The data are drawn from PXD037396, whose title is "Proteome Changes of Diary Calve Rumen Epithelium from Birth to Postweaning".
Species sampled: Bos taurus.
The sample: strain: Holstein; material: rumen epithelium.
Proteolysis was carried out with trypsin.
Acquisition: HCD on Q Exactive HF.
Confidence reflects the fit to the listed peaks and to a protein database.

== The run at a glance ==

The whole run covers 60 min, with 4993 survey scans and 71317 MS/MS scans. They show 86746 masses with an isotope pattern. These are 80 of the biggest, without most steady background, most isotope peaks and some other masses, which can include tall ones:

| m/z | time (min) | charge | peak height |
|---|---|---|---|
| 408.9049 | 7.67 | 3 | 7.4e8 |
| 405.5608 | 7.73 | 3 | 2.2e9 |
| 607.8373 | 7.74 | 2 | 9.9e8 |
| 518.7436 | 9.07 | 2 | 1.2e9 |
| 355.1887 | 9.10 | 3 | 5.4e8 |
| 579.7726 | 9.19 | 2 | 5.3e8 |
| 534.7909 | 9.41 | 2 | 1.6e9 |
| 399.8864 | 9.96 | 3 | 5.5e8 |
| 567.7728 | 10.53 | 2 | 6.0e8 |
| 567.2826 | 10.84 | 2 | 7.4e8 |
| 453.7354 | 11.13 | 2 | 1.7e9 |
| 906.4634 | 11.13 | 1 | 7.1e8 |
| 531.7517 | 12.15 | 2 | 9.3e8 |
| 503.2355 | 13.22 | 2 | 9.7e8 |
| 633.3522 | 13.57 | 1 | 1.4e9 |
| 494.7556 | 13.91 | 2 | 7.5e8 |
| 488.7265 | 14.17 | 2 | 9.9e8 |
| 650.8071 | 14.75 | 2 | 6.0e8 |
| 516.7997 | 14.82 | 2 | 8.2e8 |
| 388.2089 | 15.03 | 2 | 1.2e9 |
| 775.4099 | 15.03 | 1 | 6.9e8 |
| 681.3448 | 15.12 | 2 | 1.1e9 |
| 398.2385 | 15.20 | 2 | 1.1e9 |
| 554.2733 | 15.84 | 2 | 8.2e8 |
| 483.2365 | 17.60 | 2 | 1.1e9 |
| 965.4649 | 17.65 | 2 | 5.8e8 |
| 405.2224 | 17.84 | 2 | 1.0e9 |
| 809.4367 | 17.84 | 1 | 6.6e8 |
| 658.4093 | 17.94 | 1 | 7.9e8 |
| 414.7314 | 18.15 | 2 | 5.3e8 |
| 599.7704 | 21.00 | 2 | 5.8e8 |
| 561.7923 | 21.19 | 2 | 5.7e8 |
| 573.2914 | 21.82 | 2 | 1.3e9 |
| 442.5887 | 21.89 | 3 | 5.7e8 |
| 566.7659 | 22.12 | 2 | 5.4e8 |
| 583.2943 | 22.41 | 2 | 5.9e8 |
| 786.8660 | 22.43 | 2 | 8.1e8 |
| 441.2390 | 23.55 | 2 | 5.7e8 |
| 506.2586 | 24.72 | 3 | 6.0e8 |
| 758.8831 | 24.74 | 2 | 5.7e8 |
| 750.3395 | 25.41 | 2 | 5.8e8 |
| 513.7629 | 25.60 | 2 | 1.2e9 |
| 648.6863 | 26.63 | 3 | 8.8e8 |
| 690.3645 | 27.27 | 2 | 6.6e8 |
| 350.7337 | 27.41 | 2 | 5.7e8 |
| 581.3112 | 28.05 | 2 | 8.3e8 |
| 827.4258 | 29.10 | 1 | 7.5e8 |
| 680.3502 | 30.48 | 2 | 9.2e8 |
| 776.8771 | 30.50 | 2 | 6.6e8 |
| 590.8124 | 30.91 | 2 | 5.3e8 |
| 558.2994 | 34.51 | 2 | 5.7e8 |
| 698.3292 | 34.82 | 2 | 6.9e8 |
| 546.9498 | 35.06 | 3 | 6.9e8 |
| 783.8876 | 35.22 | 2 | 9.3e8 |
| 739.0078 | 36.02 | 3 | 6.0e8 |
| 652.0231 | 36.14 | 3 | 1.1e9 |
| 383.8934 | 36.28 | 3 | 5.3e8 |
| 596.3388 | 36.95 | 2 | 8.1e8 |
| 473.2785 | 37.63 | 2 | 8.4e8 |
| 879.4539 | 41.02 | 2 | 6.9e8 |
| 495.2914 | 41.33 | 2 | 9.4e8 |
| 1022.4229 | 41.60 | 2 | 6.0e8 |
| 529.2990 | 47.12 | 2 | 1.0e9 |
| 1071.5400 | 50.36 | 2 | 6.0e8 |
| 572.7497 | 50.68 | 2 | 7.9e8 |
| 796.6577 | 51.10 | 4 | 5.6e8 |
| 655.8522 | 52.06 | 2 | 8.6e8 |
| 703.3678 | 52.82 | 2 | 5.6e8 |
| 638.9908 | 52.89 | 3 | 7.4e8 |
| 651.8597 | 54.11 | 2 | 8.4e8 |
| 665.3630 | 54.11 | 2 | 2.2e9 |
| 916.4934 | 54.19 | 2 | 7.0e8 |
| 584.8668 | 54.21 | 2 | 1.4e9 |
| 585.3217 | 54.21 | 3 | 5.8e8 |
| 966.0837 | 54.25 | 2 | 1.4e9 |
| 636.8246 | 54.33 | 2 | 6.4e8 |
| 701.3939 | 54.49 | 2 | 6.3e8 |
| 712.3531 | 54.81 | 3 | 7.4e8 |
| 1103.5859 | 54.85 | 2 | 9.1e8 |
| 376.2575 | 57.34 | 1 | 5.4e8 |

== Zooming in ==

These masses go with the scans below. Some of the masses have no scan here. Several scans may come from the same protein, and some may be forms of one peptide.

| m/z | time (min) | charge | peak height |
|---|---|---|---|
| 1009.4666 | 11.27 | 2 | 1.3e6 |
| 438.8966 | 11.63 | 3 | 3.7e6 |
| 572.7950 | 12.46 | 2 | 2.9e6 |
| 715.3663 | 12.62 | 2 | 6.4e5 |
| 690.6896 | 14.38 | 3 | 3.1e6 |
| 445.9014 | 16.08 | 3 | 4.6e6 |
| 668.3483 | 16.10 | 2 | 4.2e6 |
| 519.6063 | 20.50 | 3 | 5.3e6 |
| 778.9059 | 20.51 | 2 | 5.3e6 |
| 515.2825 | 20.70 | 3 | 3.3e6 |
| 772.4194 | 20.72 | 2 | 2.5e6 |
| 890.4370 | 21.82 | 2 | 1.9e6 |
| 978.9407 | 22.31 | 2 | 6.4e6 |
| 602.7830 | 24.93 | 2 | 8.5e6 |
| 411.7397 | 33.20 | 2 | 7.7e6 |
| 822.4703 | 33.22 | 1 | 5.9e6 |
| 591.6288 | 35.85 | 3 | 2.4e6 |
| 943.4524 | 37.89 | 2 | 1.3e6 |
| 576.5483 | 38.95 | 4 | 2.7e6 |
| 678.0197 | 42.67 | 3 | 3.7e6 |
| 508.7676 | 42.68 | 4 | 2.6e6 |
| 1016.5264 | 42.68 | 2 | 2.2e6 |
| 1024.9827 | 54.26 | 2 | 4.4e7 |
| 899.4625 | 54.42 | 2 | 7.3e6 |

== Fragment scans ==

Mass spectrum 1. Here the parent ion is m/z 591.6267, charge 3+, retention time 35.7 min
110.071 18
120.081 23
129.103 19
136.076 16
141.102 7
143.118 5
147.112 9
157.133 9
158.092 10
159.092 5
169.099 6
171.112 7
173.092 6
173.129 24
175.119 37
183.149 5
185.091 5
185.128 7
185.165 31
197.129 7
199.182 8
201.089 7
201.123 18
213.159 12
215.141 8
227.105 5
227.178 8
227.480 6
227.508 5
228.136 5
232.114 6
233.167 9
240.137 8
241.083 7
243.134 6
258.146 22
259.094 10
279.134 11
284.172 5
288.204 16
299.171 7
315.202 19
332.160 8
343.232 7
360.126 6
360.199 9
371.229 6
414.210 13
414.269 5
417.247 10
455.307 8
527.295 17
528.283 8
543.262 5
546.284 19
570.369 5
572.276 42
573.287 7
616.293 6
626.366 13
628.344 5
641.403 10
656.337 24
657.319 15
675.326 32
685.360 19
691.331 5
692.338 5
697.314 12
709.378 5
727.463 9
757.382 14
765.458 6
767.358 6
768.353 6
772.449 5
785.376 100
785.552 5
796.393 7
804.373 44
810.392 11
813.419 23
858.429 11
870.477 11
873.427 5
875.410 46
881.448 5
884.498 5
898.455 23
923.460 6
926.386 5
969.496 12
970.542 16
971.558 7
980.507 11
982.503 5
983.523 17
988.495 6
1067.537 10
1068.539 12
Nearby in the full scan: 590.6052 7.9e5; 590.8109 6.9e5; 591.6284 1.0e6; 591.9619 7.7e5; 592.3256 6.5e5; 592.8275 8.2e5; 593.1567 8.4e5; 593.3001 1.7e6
Peptide matches:
- RQELEELAEEEELR (confidence 0.99)
Ions assigned: 158.092 -> y1-NH3; 175.119 -> y1; 288.204 -> y2; 414.210 -> b3; 417.247 -> y3; 527.295 -> b4; 528.283 -> y4-H2O; 546.284 -> y4; 628.344 -> a5; 656.337 -> b5; 657.319 -> y5-H2O; 675.326 -> y5; 757.382 -> a6; 767.358 -> b6-H2O; 768.353 -> b6-NH3; 785.376 -> b6; 804.373 -> y6; 875.410 -> y7; 881.448 -> b7-NH3; 898.455 -> b7; 969.496 -> b8; 988.495 -> y8
Another precursor seems to contribute: SLGLQLPDGQR, 2+, precursor 592.33. Ions: 201.123 -> b2; 258.146 -> b3; 360.199 -> y3; 371.229 -> b4; 572.276 -> y5; 685.360 -> y6; 813.419 -> y7; 983.523 -> y9

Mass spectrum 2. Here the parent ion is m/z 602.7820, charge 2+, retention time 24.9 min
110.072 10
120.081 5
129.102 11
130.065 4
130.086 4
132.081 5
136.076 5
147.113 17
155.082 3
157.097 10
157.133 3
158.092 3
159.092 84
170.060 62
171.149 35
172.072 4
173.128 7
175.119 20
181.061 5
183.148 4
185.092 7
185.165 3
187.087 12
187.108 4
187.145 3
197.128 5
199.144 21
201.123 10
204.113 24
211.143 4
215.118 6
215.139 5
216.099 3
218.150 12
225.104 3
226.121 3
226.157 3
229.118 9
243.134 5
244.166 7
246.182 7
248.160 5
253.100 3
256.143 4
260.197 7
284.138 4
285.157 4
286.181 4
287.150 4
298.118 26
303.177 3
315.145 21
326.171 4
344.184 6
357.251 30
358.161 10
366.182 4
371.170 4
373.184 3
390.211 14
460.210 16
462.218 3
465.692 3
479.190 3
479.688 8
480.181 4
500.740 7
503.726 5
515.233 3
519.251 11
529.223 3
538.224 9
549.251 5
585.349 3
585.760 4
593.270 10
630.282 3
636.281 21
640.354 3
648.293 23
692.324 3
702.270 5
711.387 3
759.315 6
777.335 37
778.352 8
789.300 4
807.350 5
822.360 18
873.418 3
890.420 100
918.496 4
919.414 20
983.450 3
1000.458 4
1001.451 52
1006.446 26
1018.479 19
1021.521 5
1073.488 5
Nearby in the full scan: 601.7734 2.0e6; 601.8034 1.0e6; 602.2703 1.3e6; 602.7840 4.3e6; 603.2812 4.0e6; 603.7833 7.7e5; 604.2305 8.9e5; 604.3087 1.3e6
Peptide matches:
- WQLEEESQR (confidence 0.99)
Ions assigned: 158.092 -> y1-NH3; 159.092 -> immonium W; 175.119 -> y1; 215.139 -> LE-CO internal; 216.099 -> SQ internal; 243.134 -> LE internal; 287.150 -> a2; 298.118 -> b2-NH3; 303.177 -> y2; 315.145 -> b2; 373.184 -> y3-NH3; 390.211 -> y3; 500.740 -> y8-H2O++; 519.251 -> y4; 630.282 -> y5-H2O; 648.293 -> y5; 777.335 -> y6; 890.420 -> y7; 1001.451 -> y8-NH3; 1018.479 -> y8

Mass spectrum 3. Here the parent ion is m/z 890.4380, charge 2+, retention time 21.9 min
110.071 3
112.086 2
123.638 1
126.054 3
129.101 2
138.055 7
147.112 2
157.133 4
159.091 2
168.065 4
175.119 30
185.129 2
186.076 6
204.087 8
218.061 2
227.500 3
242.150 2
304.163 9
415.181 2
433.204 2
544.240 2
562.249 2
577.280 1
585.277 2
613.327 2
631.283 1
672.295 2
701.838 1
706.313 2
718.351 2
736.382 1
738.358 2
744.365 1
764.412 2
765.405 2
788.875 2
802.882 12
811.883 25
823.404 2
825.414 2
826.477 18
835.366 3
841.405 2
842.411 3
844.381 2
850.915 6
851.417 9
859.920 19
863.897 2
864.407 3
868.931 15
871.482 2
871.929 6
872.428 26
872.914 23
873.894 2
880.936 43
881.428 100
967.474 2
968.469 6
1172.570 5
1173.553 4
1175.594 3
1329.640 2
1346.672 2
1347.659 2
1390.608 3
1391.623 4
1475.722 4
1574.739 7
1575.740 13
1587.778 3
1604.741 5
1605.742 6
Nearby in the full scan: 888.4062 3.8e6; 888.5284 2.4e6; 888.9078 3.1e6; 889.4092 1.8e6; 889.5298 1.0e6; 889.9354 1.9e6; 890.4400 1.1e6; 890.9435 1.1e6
Peptide matches:
- QYREEELLREEER via the M+1 peak (confidence 0.99)
Ions assigned: 112.086 -> immonium R-NH3; 175.119 -> y1; 304.163 -> y2; 433.204 -> y3; 544.240 -> y4-H2O; 562.249 -> y4; 577.280 -> b4; 706.313 -> b5; 718.351 -> y5; 738.358 -> b11++; 744.365 -> y11++; 802.882 -> b12++; 835.366 -> b6; 880.936 -> p-H2O++; 881.428 -> p-NH3++; 1329.640 -> b10-NH3; 1346.672 -> b10; 1475.722 -> b11; 1604.741 -> b12; 1605.742 -> b12 iso1

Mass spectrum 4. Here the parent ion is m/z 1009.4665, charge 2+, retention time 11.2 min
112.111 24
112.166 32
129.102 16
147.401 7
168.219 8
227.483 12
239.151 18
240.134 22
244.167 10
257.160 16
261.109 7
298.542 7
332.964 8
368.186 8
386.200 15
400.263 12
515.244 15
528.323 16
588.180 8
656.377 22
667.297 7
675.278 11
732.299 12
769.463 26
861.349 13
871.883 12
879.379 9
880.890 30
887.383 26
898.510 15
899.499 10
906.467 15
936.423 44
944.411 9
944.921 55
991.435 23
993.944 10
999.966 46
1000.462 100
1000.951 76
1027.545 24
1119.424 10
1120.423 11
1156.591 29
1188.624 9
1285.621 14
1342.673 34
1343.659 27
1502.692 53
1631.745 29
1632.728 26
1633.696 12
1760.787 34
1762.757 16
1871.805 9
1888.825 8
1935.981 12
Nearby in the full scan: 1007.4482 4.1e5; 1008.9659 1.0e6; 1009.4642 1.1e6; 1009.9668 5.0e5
Peptide matches:
- KQEEC[Carbamidomethyl]GEEEELQQRPK via the M+1 peak (confidence 0.99)
Ions assigned: 129.102 -> y1-H2O; 239.151 -> b2-H2O; 240.134 -> b2-NH3; 244.167 -> y2; 257.160 -> b2; 368.186 -> b3-H2O; 386.200 -> b3; 400.263 -> y3; 515.244 -> b4; 528.323 -> y4; 656.377 -> y5; 675.278 -> b5; 732.299 -> b6; 769.463 -> y6; 861.349 -> b7; 871.883 -> y14-H2O++; 880.890 -> y14++; 887.383 -> b14++; 898.510 -> y7; 936.423 -> y15-NH3++; 944.921 -> y15++; 999.966 -> p-H2O++; 1000.462 -> p-NH3++; 1027.545 -> y8; 1119.424 -> b9; 1120.423 -> b9 iso1; 1156.591 -> y9; 1285.621 -> y10; 1342.673 -> y11; 1502.692 -> y12; 1631.745 -> y13; 1760.787 -> y14; 1871.805 -> y15-NH3; 1888.825 -> y15

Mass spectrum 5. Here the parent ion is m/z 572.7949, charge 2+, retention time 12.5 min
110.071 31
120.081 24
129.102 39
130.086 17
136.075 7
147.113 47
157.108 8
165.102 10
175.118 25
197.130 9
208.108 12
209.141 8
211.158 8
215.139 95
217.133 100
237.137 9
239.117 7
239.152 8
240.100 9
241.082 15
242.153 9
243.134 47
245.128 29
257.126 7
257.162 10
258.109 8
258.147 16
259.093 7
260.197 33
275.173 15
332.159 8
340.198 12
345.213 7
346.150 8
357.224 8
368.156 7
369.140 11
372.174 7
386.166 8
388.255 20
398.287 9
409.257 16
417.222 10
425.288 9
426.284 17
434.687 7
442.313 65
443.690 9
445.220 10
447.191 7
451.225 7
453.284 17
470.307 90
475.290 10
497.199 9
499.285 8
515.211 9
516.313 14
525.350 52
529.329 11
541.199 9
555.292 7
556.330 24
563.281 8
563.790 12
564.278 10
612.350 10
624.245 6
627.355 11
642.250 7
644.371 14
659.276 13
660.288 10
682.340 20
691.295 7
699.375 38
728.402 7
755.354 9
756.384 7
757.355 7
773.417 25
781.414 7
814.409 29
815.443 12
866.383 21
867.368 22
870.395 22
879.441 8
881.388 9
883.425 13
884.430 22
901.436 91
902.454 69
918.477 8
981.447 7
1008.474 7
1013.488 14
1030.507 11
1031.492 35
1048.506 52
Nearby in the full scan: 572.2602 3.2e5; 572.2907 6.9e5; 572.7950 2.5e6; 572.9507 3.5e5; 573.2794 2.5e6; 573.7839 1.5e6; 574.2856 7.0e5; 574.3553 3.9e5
Peptide matches:
- LEEEQQLQK (confidence 0.99)
Ions assigned: 129.102 -> y1-H2O; 130.086 -> y1-NH3; 147.113 -> y1; 215.139 -> a2; 243.134 -> b2; 257.162 -> y2-H2O; 258.147 -> y2-NH3; 275.173 -> y2; 368.156 -> EQQ-H2O internal; 372.174 -> b3; 386.166 -> EQQ internal; 388.255 -> y3; 499.285 -> y4-NH3; 515.211 -> EEQQ internal; 516.313 -> y4; 563.790 -> p-H2O++; 564.278 -> p-NH3++; 644.371 -> y5; 756.384 -> y6-NH3; 773.417 -> y6; 902.454 -> y7; 981.447 -> b8-NH3; 1013.488 -> y8-H2O; 1031.492 -> y8

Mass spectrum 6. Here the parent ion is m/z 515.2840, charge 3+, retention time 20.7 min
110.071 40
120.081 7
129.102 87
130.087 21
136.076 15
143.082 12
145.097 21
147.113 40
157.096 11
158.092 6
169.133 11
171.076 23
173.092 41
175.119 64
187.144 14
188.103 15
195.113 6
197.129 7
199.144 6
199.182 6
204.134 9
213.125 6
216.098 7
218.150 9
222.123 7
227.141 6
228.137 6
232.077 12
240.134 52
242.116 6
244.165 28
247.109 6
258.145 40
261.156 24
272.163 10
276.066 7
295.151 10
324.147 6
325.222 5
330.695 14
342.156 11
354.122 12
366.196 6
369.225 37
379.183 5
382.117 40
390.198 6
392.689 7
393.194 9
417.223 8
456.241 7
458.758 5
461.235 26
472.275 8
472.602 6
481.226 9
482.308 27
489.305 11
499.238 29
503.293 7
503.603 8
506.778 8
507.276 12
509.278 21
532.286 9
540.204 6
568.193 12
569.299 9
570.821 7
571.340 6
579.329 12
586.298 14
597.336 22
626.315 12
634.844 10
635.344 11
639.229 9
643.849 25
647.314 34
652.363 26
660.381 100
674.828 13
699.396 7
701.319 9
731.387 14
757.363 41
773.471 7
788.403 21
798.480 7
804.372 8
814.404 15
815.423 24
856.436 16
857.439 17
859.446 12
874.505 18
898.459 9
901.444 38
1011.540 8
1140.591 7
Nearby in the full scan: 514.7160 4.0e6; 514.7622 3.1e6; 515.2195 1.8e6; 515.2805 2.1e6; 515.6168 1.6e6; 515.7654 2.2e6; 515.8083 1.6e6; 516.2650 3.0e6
Peptide matches:
- EKEQLLREELEK (confidence 0.99)
Ions assigned: 129.102 -> y1-H2O; 130.087 -> y1-NH3; 147.113 -> y1; 240.134 -> b2-H2O; 258.145 -> b2; 458.758 -> y7++; 509.278 -> p-H2O+++; 569.299 -> b9-H2O++; 570.821 -> y9-NH3++; 579.329 -> y9++; 634.844 -> b10++; 635.344 -> y10-NH3++; 643.849 -> y10++
Another precursor seems to contribute: TAVC[Carbamidomethyl]DIPPR, 2+, precursor 514.76. Ions: 173.092 -> b2; 175.119 -> y1; 369.225 -> y3; 482.308 -> y4; 597.336 -> y5; 757.363 -> y6; 856.436 -> y7

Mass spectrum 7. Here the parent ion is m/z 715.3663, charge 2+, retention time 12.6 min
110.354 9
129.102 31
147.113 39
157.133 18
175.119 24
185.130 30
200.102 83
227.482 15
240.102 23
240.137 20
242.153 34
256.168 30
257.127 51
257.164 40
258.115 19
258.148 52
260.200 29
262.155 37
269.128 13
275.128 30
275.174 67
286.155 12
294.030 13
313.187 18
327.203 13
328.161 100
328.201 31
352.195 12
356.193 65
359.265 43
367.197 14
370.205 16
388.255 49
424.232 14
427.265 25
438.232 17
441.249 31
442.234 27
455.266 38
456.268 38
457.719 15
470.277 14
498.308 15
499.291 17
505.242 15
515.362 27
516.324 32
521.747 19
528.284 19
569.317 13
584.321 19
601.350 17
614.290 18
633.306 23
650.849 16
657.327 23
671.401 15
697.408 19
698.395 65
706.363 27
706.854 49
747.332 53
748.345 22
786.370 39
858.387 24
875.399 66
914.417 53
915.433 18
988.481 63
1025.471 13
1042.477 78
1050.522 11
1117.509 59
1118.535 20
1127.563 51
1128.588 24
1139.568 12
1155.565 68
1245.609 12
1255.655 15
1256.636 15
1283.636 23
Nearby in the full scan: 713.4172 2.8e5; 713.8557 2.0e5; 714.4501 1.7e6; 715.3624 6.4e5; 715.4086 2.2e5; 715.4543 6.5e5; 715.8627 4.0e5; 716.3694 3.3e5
Compared with scan 5, the neutral mass is about 285.14 Da heavier. Recurring here: that scan's y1, y2, y3 and y4. Shifted by that mass: scan 5's b2 to 528.284 (b4 here), b3 to 657.327 (b5 here).
Peptide matches:
- ERLEEEQQLQK (confidence 0.99)
Ions assigned: 129.102 -> y1-H2O; 147.113 -> y1; 257.164 -> y2-H2O; 258.148 -> y2-NH3; 269.128 -> b2-NH3; 275.174 -> y2; 286.155 -> b2; 388.255 -> y3; 457.719 -> b7++; 498.308 -> y4-H2O; 499.291 -> y4-NH3; 516.324 -> y4; 521.747 -> b8++; 528.284 -> b4; 633.306 -> b10-H2O++; 650.849 -> y10++; 657.327 -> b5; 706.363 -> p-H2O++; 706.854 -> p-NH3++; 786.370 -> b6; 914.417 -> b7; 1025.471 -> b8-NH3; 1042.477 -> b8; 1127.563 -> y9-NH3; 1155.565 -> b9; 1283.636 -> b10

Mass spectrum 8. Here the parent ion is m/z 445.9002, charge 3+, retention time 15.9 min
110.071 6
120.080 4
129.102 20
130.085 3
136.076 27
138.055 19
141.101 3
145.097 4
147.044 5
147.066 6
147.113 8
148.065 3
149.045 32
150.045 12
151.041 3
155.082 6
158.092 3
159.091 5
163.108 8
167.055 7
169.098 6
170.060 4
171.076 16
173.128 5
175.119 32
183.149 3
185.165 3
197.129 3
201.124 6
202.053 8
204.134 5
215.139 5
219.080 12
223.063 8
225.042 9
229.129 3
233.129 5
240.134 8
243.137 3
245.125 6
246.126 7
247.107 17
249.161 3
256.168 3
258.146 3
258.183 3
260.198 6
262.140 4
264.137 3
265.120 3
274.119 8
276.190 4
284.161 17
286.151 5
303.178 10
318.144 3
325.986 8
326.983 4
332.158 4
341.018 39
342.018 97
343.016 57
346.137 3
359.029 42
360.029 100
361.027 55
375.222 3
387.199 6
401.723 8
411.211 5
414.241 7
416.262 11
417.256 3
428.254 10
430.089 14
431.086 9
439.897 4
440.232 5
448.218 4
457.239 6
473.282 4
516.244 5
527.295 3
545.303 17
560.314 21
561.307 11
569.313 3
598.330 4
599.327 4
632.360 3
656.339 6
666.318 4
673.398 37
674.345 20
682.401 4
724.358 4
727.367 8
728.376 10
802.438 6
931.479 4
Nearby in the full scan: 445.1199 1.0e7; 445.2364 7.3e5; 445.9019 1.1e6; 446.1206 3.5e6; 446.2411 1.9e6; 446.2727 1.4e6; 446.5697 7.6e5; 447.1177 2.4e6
Peptide matches:
- QYLEKEELQR (confidence 0.99)
Ions assigned: 136.076 -> immonium Y; 158.092 -> y1-NH3; 175.119 -> y1; 264.137 -> a2; 274.119 -> b2-H2O; 286.151 -> y2-NH3; 303.178 -> y2; 387.199 -> b3-H2O; 401.723 -> y6++; 416.262 -> y3; 439.897 -> p-H2O+++; 440.232 -> p-NH3+++; 457.239 -> y7-H2O++; 516.244 -> b4-H2O; 527.295 -> y4-H2O; 545.303 -> y4; 656.339 -> y5-H2O; 674.345 -> y5; 802.438 -> y6; 931.479 -> y7

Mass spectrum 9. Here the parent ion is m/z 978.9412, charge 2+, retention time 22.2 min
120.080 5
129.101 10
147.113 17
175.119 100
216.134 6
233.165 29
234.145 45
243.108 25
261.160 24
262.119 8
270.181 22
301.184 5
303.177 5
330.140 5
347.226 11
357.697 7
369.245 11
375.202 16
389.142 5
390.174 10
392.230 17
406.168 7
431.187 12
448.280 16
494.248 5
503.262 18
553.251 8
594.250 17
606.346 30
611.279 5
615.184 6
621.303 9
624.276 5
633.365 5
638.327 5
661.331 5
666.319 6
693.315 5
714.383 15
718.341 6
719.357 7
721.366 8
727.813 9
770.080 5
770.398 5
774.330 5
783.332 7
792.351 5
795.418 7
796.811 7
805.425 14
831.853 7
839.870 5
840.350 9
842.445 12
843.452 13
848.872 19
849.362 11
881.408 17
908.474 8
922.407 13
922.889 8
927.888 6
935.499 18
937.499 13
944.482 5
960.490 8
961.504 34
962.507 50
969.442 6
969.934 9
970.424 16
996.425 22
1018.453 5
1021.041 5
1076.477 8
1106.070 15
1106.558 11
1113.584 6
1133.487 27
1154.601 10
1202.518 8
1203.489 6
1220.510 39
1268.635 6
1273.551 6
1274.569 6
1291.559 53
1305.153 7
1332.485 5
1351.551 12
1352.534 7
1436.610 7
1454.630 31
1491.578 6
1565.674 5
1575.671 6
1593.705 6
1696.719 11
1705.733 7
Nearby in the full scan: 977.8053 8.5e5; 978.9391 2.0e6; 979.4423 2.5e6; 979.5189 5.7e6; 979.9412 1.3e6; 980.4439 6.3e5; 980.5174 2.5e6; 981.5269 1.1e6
Peptide matches:
- IFNQYASHDC[Carbamidomethyl]DGTTLSK (confidence 0.99)
Ions assigned: 120.080 -> immonium F; 129.101 -> y1-H2O; 147.113 -> y1; 216.134 -> y2-H2O; 233.165 -> a2; 234.145 -> y2; 243.108 -> NQ internal; 261.160 -> b2; 262.119 -> FN internal; 347.226 -> y3; 375.202 -> b3; 390.174 -> FNQ internal; 448.280 -> y4; 503.262 -> b4; 606.346 -> y6; 638.327 -> a5; 666.319 -> b5; 719.357 -> b6-H2O; 721.366 -> y7; 727.813 -> y13++; 783.332 -> y14-NH3++; 796.811 -> b14-H2O++; 839.870 -> y15-H2O++; 840.350 -> y15-NH3++; 848.872 -> y15++; 881.408 -> y8; 922.407 -> y16++; 969.934 -> p-H2O++; 970.424 -> p-NH3++; 996.425 -> y9; 1076.477 -> b9; 1133.487 -> y10; 1202.518 -> y11-H2O; 1203.489 -> y11-NH3; 1220.510 -> y11; 1273.551 -> y12-H2O; 1291.559 -> y12; 1351.551 -> b11; 1436.610 -> y13-H2O; 1454.630 -> y13; 1491.578 -> b13-H2O; 1565.674 -> y14-NH3; 1696.719 -> y15; 1705.733 -> b15-H2O

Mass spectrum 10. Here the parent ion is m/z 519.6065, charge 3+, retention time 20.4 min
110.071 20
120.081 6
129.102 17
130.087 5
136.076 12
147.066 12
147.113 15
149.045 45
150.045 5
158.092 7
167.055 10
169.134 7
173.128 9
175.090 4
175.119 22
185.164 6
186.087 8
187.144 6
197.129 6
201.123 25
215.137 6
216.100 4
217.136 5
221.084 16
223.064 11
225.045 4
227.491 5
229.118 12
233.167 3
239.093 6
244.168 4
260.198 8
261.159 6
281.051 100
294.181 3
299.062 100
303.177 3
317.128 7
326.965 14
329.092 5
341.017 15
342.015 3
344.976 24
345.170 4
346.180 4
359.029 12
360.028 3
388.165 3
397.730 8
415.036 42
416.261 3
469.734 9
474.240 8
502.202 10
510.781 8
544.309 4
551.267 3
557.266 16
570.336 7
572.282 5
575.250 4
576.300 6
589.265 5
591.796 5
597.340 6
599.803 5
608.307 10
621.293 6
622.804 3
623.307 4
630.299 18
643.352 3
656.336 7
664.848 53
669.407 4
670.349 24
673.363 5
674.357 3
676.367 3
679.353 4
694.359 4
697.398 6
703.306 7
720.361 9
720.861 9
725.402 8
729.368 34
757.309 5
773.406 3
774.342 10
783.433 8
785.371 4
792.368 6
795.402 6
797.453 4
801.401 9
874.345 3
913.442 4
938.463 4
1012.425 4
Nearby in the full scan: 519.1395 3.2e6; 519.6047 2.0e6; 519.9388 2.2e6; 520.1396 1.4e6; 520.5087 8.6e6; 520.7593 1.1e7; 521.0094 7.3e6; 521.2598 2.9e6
Peptide matches:
- VELQREEEQLQR (confidence 0.99)
Ions assigned: 158.092 -> y1-NH3; 175.119 -> y1; 201.123 -> a2; 229.118 -> b2; 303.177 -> y2; 416.261 -> y3; 608.307 -> y9++; 656.336 -> y5-NH3; 664.848 -> y10++; 673.363 -> y5; 720.361 -> y11-H2O++; 720.861 -> y11-NH3++; 729.368 -> y11++; 785.371 -> y6-NH3; 913.442 -> y7-H2O

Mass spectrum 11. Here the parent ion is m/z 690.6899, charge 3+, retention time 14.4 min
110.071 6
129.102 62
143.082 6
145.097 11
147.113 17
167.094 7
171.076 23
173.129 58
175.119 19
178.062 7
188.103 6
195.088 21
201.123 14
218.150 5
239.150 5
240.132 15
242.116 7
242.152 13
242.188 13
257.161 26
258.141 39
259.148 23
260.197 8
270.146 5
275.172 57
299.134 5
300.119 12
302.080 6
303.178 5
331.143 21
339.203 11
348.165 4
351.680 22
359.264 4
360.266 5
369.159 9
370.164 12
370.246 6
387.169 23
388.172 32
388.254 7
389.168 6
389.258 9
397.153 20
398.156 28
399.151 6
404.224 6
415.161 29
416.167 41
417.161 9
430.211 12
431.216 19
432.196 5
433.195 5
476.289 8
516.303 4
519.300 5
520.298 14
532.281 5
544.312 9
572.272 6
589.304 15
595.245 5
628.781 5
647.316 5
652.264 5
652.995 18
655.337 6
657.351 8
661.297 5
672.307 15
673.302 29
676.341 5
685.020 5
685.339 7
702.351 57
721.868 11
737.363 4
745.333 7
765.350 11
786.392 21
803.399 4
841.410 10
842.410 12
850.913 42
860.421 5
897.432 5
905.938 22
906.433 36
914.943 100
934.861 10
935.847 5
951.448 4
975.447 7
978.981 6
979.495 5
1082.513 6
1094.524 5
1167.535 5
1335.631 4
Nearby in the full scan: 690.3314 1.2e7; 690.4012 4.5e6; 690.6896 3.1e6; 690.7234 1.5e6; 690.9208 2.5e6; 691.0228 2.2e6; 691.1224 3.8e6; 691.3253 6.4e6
Peptide matches:
- LKQEEEQVQREEQLQR (confidence 0.99)
Ions assigned: 175.119 -> y1; 242.188 -> b2; 303.178 -> y2; 370.246 -> b3; 652.995 -> y15+++; 657.351 -> y10++; 685.020 -> p-NH3+++; 721.868 -> y11++; 786.392 -> y12++; 850.913 -> y13++; 905.938 -> y14-H2O++; 906.433 -> y14-NH3++; 914.943 -> y14++; 978.981 -> y15++

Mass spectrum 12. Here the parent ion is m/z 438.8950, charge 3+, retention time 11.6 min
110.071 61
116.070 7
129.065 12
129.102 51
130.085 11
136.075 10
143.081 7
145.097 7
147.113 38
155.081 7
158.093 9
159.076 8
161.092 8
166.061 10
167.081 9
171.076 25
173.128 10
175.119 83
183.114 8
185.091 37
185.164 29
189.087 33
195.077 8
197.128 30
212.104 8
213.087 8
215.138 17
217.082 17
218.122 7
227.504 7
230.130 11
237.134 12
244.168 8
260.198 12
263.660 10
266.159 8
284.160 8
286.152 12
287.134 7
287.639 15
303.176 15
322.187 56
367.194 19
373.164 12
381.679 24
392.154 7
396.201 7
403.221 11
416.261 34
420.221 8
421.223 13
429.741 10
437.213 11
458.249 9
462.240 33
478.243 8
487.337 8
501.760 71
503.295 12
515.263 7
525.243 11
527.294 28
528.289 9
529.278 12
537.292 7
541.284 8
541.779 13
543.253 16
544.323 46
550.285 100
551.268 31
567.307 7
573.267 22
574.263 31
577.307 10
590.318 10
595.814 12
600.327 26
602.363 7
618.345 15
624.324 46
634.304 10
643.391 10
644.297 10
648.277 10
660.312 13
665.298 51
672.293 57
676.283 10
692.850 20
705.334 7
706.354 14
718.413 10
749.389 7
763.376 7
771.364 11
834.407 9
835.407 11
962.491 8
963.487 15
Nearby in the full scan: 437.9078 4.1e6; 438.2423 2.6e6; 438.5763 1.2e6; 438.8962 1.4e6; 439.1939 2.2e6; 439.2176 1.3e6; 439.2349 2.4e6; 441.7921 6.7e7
Peptide matches:
- ERQEEVQLQR (confidence 0.99)
Ions assigned: 158.093 -> y1-NH3; 175.119 -> y1; 286.152 -> b2; 303.176 -> y2; 396.201 -> b3-H2O; 416.261 -> y3; 515.263 -> y8++; 525.243 -> b4-H2O; 527.294 -> y4-NH3; 543.253 -> b4; 544.323 -> y4; 643.391 -> y5; 644.297 -> a5; 672.293 -> b5; 771.364 -> b6

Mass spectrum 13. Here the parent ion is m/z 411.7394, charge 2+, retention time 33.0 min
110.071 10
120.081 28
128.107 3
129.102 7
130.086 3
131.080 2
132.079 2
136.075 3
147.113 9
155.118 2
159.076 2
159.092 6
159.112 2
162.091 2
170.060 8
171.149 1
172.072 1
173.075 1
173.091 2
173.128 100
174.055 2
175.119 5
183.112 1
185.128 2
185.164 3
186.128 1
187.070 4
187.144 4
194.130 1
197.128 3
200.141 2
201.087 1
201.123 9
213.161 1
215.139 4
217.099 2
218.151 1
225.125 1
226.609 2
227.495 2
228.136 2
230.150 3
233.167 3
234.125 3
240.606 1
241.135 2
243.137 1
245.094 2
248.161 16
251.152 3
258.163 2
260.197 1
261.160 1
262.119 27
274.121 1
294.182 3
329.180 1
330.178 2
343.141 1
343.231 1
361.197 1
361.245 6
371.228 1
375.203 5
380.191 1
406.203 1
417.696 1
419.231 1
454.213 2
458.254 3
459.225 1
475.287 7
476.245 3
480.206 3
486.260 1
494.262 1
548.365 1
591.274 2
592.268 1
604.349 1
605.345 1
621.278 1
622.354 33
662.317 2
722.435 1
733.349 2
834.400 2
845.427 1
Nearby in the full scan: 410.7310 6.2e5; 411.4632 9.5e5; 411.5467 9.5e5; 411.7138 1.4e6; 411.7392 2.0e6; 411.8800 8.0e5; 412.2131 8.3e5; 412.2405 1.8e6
Peptide matches:
- SIFNITK (confidence 0.99)
Ions assigned: 120.081 -> immonium F; 129.102 -> y1-H2O; 130.086 -> y1-NH3; 147.113 -> y1; 173.128 -> a2; 183.112 -> b2-H2O; 187.144 -> IT-CO internal; 197.128 -> IT-H2O internal; 200.141 -> NI-CO internal; 201.123 -> b2; 215.139 -> IT internal; 228.136 -> NI internal; 230.150 -> y2-H2O; 234.125 -> FN-CO internal; 248.161 -> y2; 261.160 -> IF internal; 262.119 -> FN internal; 329.180 -> NIT internal; 330.178 -> b3-H2O; 343.231 -> y3-H2O; 361.245 -> y3; 375.203 -> IFN internal; 475.287 -> y4; 604.349 -> y5-H2O; 622.354 -> y5

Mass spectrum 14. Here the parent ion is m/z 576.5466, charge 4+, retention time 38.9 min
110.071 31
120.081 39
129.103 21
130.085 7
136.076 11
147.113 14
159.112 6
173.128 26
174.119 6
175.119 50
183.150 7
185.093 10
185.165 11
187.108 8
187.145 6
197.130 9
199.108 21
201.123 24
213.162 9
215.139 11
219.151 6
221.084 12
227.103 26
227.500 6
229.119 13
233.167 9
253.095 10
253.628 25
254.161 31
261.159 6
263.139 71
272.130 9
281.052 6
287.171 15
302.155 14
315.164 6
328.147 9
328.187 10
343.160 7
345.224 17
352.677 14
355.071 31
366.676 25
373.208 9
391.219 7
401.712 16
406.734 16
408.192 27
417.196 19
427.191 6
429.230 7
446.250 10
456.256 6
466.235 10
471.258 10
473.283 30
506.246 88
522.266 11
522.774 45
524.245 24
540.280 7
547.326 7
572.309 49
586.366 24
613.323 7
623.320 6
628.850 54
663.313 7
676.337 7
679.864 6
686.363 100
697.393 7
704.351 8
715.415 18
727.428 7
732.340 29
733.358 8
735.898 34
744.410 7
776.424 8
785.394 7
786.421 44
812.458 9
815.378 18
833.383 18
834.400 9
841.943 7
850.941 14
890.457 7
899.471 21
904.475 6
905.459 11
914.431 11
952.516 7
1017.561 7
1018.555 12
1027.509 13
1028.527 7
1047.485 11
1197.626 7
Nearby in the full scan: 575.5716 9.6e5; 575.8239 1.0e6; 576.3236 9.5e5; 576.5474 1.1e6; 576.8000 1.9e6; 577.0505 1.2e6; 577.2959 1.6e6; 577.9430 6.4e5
Peptide matches:
- RPHDPETVDLVLELQDRDR (confidence 0.99)
Ions assigned: 110.071 -> immonium H; 173.128 -> TV-CO internal; 175.119 -> y1; 187.108 -> b3-H2O++; 199.108 -> PE-CO internal; 201.123 -> TV internal; 227.103 -> PE internal; 229.119 -> DL internal; 253.095 -> HD internal; 253.628 -> b4++; 254.161 -> b2; 302.155 -> b5++; 328.187 -> VDL internal; 366.676 -> b6++; 373.208 -> b3-H2O; 391.219 -> b3; 401.712 -> y6++; 408.192 -> b7-H2O++; 417.196 -> b7++; 429.230 -> TVDL internal; 446.250 -> y3; 466.235 -> y7++; 506.246 -> b4; 522.774 -> y8++; 524.245 -> b9++; 572.309 -> y9++; 628.850 -> y10++; 686.363 -> y11++; 704.351 -> a6; 732.340 -> b6; 735.898 -> y12++; 785.394 -> y6-NH3; 786.421 -> y13++; 815.378 -> b7-H2O; 833.383 -> b7; 841.943 -> y14-H2O++; 850.941 -> y14++; 890.457 -> y15-H2O++; 899.471 -> y15++; 1027.509 -> y8-NH3; 1047.485 -> b9

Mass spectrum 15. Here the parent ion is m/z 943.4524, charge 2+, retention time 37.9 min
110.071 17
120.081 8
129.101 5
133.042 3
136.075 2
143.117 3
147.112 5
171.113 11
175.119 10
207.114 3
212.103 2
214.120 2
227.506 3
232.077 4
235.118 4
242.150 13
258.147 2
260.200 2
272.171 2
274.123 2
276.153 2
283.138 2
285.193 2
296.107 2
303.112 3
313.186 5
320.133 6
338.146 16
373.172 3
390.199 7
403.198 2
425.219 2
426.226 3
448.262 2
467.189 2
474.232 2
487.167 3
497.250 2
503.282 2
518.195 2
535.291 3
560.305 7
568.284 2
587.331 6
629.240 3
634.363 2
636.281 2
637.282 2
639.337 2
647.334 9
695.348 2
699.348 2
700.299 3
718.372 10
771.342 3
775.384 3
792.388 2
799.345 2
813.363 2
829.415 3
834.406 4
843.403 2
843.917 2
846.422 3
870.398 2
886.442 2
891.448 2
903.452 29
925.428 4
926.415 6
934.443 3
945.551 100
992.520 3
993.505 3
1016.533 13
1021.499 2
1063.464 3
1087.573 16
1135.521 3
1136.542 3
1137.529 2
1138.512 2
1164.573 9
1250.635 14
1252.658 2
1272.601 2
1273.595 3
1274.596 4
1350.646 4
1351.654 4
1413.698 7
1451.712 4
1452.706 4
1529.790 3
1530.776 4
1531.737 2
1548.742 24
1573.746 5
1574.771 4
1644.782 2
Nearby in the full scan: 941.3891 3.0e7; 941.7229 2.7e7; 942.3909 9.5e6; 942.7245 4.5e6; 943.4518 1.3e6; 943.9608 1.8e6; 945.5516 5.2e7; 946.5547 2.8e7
Peptide matches:
- VAAAC[Carbamidomethyl]YYALGQASGLNEK (confidence 0.99)
Ions assigned: 129.101 -> y1-H2O; 133.042 -> immonium C(cam); 136.075 -> immonium Y; 143.117 -> a2; 147.112 -> y1; 171.113 -> b2; 214.120 -> AAA internal; 242.150 -> b3; 258.147 -> y2-H2O; 276.153 -> y2; 285.193 -> a4; 303.112 -> AAC[Carbamidomethyl] internal; 313.186 -> b4; 373.172 -> y3-NH3; 390.199 -> y3; 487.167 -> C[Carbamidomethyl]YY internal; 503.282 -> y4; 535.291 -> y11-H2O++; 560.305 -> y5; 636.281 -> b6; 647.334 -> y6; 718.372 -> y7; 799.345 -> b7; 829.415 -> y8-NH3; 846.422 -> y8; 903.452 -> y9; 934.443 -> p-H2O++; 1016.533 -> y10; 1087.573 -> y11; 1250.635 -> y12; 1413.698 -> y13; 1573.746 -> y14; 1644.782 -> y15
Another precursor seems to contribute: AEHPTWGDEQLFQTAR, 2+, precursor 943.44. Ions: 175.119 -> y1; 338.146 -> b3; 992.520 -> y8; 1350.646 -> y11; 1548.742 -> y13

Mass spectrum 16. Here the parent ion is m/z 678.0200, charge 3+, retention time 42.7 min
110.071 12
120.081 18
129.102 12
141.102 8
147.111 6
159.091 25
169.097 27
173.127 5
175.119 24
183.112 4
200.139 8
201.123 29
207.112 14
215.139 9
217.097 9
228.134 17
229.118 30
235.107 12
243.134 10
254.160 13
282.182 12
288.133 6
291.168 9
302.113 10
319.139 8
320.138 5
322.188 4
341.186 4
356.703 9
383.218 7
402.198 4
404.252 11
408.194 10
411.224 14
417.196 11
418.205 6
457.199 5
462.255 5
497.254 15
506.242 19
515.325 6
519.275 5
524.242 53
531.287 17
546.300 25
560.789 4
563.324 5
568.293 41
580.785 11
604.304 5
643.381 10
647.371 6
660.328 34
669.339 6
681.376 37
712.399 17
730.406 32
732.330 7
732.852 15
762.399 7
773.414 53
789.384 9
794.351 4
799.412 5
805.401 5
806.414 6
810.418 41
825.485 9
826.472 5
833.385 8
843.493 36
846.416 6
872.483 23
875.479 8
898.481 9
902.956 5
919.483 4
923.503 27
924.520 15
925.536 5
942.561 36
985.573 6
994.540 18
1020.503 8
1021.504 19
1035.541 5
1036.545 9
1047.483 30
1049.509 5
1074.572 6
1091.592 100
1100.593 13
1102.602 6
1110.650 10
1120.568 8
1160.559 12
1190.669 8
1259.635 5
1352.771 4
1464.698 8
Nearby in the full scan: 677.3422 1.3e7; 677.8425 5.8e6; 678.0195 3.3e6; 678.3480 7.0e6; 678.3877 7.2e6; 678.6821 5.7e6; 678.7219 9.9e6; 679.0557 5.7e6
Against scan 14, the neutral mass is about 271.12 Da lighter. The peaks in common include scan 14's b2, b4, b6, b7, b7++, b9, b9++ and y1.
Peptide matches:
- RPHDPETVDLVLELQDR (confidence 0.99)
Ions assigned: 110.071 -> immonium H; 175.119 -> y1; 254.160 -> b2; 408.194 -> b7-H2O++; 417.196 -> b7++; 418.205 -> y3; 506.242 -> b4; 524.242 -> b9++; 531.287 -> y4; 580.785 -> b10++; 660.328 -> y5; 732.330 -> b6; 773.414 -> y6; 799.412 -> b14-NH3++; 833.385 -> b7; 872.483 -> y7; 985.573 -> y8; 1047.483 -> b9; 1100.593 -> y9; 1160.559 -> b10; 1259.635 -> b11
Another precursor seems to contribute: KISSVQSIVPALEIANAHR, 3+, precursor 678.39. Ions: 497.254 -> y4; 568.293 -> y5; 681.376 -> y6; 730.406 -> b7; 810.418 -> y7; 843.493 -> b8; 923.503 -> y8; 942.561 -> b9; 994.540 -> y9; 1091.592 -> y10; 1110.650 -> b11; 1352.771 -> b13

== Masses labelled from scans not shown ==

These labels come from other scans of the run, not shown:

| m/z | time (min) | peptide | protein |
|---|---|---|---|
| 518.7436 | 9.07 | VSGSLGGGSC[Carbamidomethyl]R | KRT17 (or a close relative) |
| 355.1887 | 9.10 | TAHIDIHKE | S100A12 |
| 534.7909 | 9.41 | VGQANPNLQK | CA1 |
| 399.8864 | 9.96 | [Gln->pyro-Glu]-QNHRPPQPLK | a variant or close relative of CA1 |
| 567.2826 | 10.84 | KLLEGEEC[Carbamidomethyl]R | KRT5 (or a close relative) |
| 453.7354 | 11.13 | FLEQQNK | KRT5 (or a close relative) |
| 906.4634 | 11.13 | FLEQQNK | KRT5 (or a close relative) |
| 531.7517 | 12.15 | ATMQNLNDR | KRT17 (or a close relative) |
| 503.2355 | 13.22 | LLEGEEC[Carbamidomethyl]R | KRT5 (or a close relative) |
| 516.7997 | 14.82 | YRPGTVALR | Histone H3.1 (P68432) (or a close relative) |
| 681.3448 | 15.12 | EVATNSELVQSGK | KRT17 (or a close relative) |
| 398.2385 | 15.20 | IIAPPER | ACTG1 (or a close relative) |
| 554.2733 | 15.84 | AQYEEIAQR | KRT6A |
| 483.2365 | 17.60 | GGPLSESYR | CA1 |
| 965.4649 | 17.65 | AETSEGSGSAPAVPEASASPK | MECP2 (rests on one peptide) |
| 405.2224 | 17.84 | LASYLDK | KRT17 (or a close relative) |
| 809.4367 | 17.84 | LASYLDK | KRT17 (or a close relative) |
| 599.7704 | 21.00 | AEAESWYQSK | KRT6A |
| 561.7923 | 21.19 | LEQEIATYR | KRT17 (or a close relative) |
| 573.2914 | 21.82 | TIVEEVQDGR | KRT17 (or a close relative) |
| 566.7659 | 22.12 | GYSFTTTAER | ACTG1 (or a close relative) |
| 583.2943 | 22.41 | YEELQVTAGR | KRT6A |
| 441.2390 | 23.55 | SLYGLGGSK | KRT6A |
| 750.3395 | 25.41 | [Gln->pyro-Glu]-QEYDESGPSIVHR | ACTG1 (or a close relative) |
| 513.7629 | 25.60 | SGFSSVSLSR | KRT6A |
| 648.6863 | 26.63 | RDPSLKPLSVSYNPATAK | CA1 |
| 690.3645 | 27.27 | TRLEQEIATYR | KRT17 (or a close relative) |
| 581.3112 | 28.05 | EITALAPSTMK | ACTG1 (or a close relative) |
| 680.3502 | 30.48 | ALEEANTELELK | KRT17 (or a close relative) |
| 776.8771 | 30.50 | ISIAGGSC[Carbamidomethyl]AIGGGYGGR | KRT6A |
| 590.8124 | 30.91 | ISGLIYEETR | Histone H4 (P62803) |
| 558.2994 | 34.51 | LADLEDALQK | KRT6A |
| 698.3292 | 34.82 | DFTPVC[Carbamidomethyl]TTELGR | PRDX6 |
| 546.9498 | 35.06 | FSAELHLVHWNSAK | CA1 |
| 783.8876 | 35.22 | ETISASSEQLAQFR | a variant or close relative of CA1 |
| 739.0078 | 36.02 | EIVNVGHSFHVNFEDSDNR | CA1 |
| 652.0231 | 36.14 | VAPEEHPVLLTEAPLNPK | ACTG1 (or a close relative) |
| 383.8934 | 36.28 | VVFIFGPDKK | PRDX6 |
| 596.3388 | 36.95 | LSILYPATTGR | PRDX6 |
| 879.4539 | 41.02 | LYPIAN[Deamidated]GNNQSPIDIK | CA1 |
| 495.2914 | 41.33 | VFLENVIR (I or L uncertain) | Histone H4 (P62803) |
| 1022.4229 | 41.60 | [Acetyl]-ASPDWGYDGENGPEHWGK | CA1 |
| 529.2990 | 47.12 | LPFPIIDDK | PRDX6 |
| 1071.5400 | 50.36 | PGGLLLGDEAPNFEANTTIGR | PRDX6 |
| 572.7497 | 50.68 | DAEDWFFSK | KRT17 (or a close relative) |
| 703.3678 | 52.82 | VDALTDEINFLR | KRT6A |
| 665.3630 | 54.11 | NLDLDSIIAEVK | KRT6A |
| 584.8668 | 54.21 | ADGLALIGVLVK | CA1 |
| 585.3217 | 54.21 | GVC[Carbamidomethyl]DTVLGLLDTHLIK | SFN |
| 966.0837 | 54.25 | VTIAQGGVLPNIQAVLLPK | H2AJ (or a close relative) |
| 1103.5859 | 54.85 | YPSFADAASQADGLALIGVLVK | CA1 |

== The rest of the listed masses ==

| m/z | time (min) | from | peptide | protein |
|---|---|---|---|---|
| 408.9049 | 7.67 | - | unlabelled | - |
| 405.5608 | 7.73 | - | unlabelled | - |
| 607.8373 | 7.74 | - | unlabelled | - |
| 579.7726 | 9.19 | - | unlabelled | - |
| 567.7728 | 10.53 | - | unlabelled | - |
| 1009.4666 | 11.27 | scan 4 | KQEEC[Carbamidomethyl]GEEEELQQRPK via the M+1 peak | TCHH |
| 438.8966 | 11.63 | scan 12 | ERQEEVQLQR | TCHH |
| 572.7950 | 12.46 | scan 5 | LEEEQQLQK | TCHH |
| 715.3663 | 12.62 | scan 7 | ERLEEEQQLQK | TCHH |
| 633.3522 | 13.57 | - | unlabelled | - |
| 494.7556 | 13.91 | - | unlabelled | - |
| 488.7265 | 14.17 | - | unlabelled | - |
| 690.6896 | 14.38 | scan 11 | LKQEEEQVQREEQLQR | TCHH |
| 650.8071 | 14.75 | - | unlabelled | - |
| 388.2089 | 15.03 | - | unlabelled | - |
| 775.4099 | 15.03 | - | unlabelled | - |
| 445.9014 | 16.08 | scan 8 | QYLEKEELQR | TCHH |
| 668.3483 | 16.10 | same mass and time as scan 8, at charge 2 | QYLEKEELQR | TCHH |
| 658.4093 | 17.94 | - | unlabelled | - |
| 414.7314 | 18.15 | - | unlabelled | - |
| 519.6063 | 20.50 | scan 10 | VELQREEEQLQR | TCHH |
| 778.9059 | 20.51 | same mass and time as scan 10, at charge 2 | VELQREEEQLQR | TCHH |
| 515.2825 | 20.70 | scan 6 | EKEQLLREELEK | TCHH |
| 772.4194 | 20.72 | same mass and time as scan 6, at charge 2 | EKEQLLREELEK | TCHH |
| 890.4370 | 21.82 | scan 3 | QYREEELLREEER via the M+1 peak | TCHH |
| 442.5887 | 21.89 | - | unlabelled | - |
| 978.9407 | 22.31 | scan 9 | IFNQYASHDC[Carbamidomethyl]DGTTLSK | TCHH |
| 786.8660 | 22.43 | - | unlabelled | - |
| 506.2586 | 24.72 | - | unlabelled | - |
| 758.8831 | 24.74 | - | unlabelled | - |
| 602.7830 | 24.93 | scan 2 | WQLEEESQR | TCHH |
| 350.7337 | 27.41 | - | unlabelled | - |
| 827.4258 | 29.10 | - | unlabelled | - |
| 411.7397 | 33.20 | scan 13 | SIFNITK | TCHH |
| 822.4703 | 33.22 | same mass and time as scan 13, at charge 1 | SIFNITK | TCHH |
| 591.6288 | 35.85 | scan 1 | RQELEELAEEEELR | TCHH |
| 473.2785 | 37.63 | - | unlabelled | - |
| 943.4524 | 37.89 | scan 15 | VAAAC[Carbamidomethyl]YYALGQASGLNEK | TCHH |
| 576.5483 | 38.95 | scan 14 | RPHDPETVDLVLELQDRDR | TCHH |
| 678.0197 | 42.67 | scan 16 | RPHDPETVDLVLELQDR | TCHH |
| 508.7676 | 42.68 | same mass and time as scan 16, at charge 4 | RPHDPETVDLVLELQDR | TCHH |
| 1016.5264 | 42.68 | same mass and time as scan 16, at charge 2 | RPHDPETVDLVLELQDR | TCHH |
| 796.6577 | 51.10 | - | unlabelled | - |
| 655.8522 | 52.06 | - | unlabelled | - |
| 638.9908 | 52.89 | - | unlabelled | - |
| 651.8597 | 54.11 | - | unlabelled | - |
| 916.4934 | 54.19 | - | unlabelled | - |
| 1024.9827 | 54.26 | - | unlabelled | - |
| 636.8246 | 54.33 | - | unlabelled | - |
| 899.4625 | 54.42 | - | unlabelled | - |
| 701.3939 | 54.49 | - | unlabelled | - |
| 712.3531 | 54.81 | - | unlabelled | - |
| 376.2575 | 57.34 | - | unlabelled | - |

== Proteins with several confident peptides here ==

- Scans 1, 2, 3, 4, 5, 6, 7, 8, 9, 10, 11, 12, 13, 14, 15 and 16: 16 peptides of Trichohyalin (TCHH, A0A3Q1LZM5). These scans cover residues 7-30, 47-65, 81-98, 134-147, 161-176, 215-224, 233-243, 306-314, 367-382, 423-432, 440-451, 563-574 and 584-596 of its 1414 residues.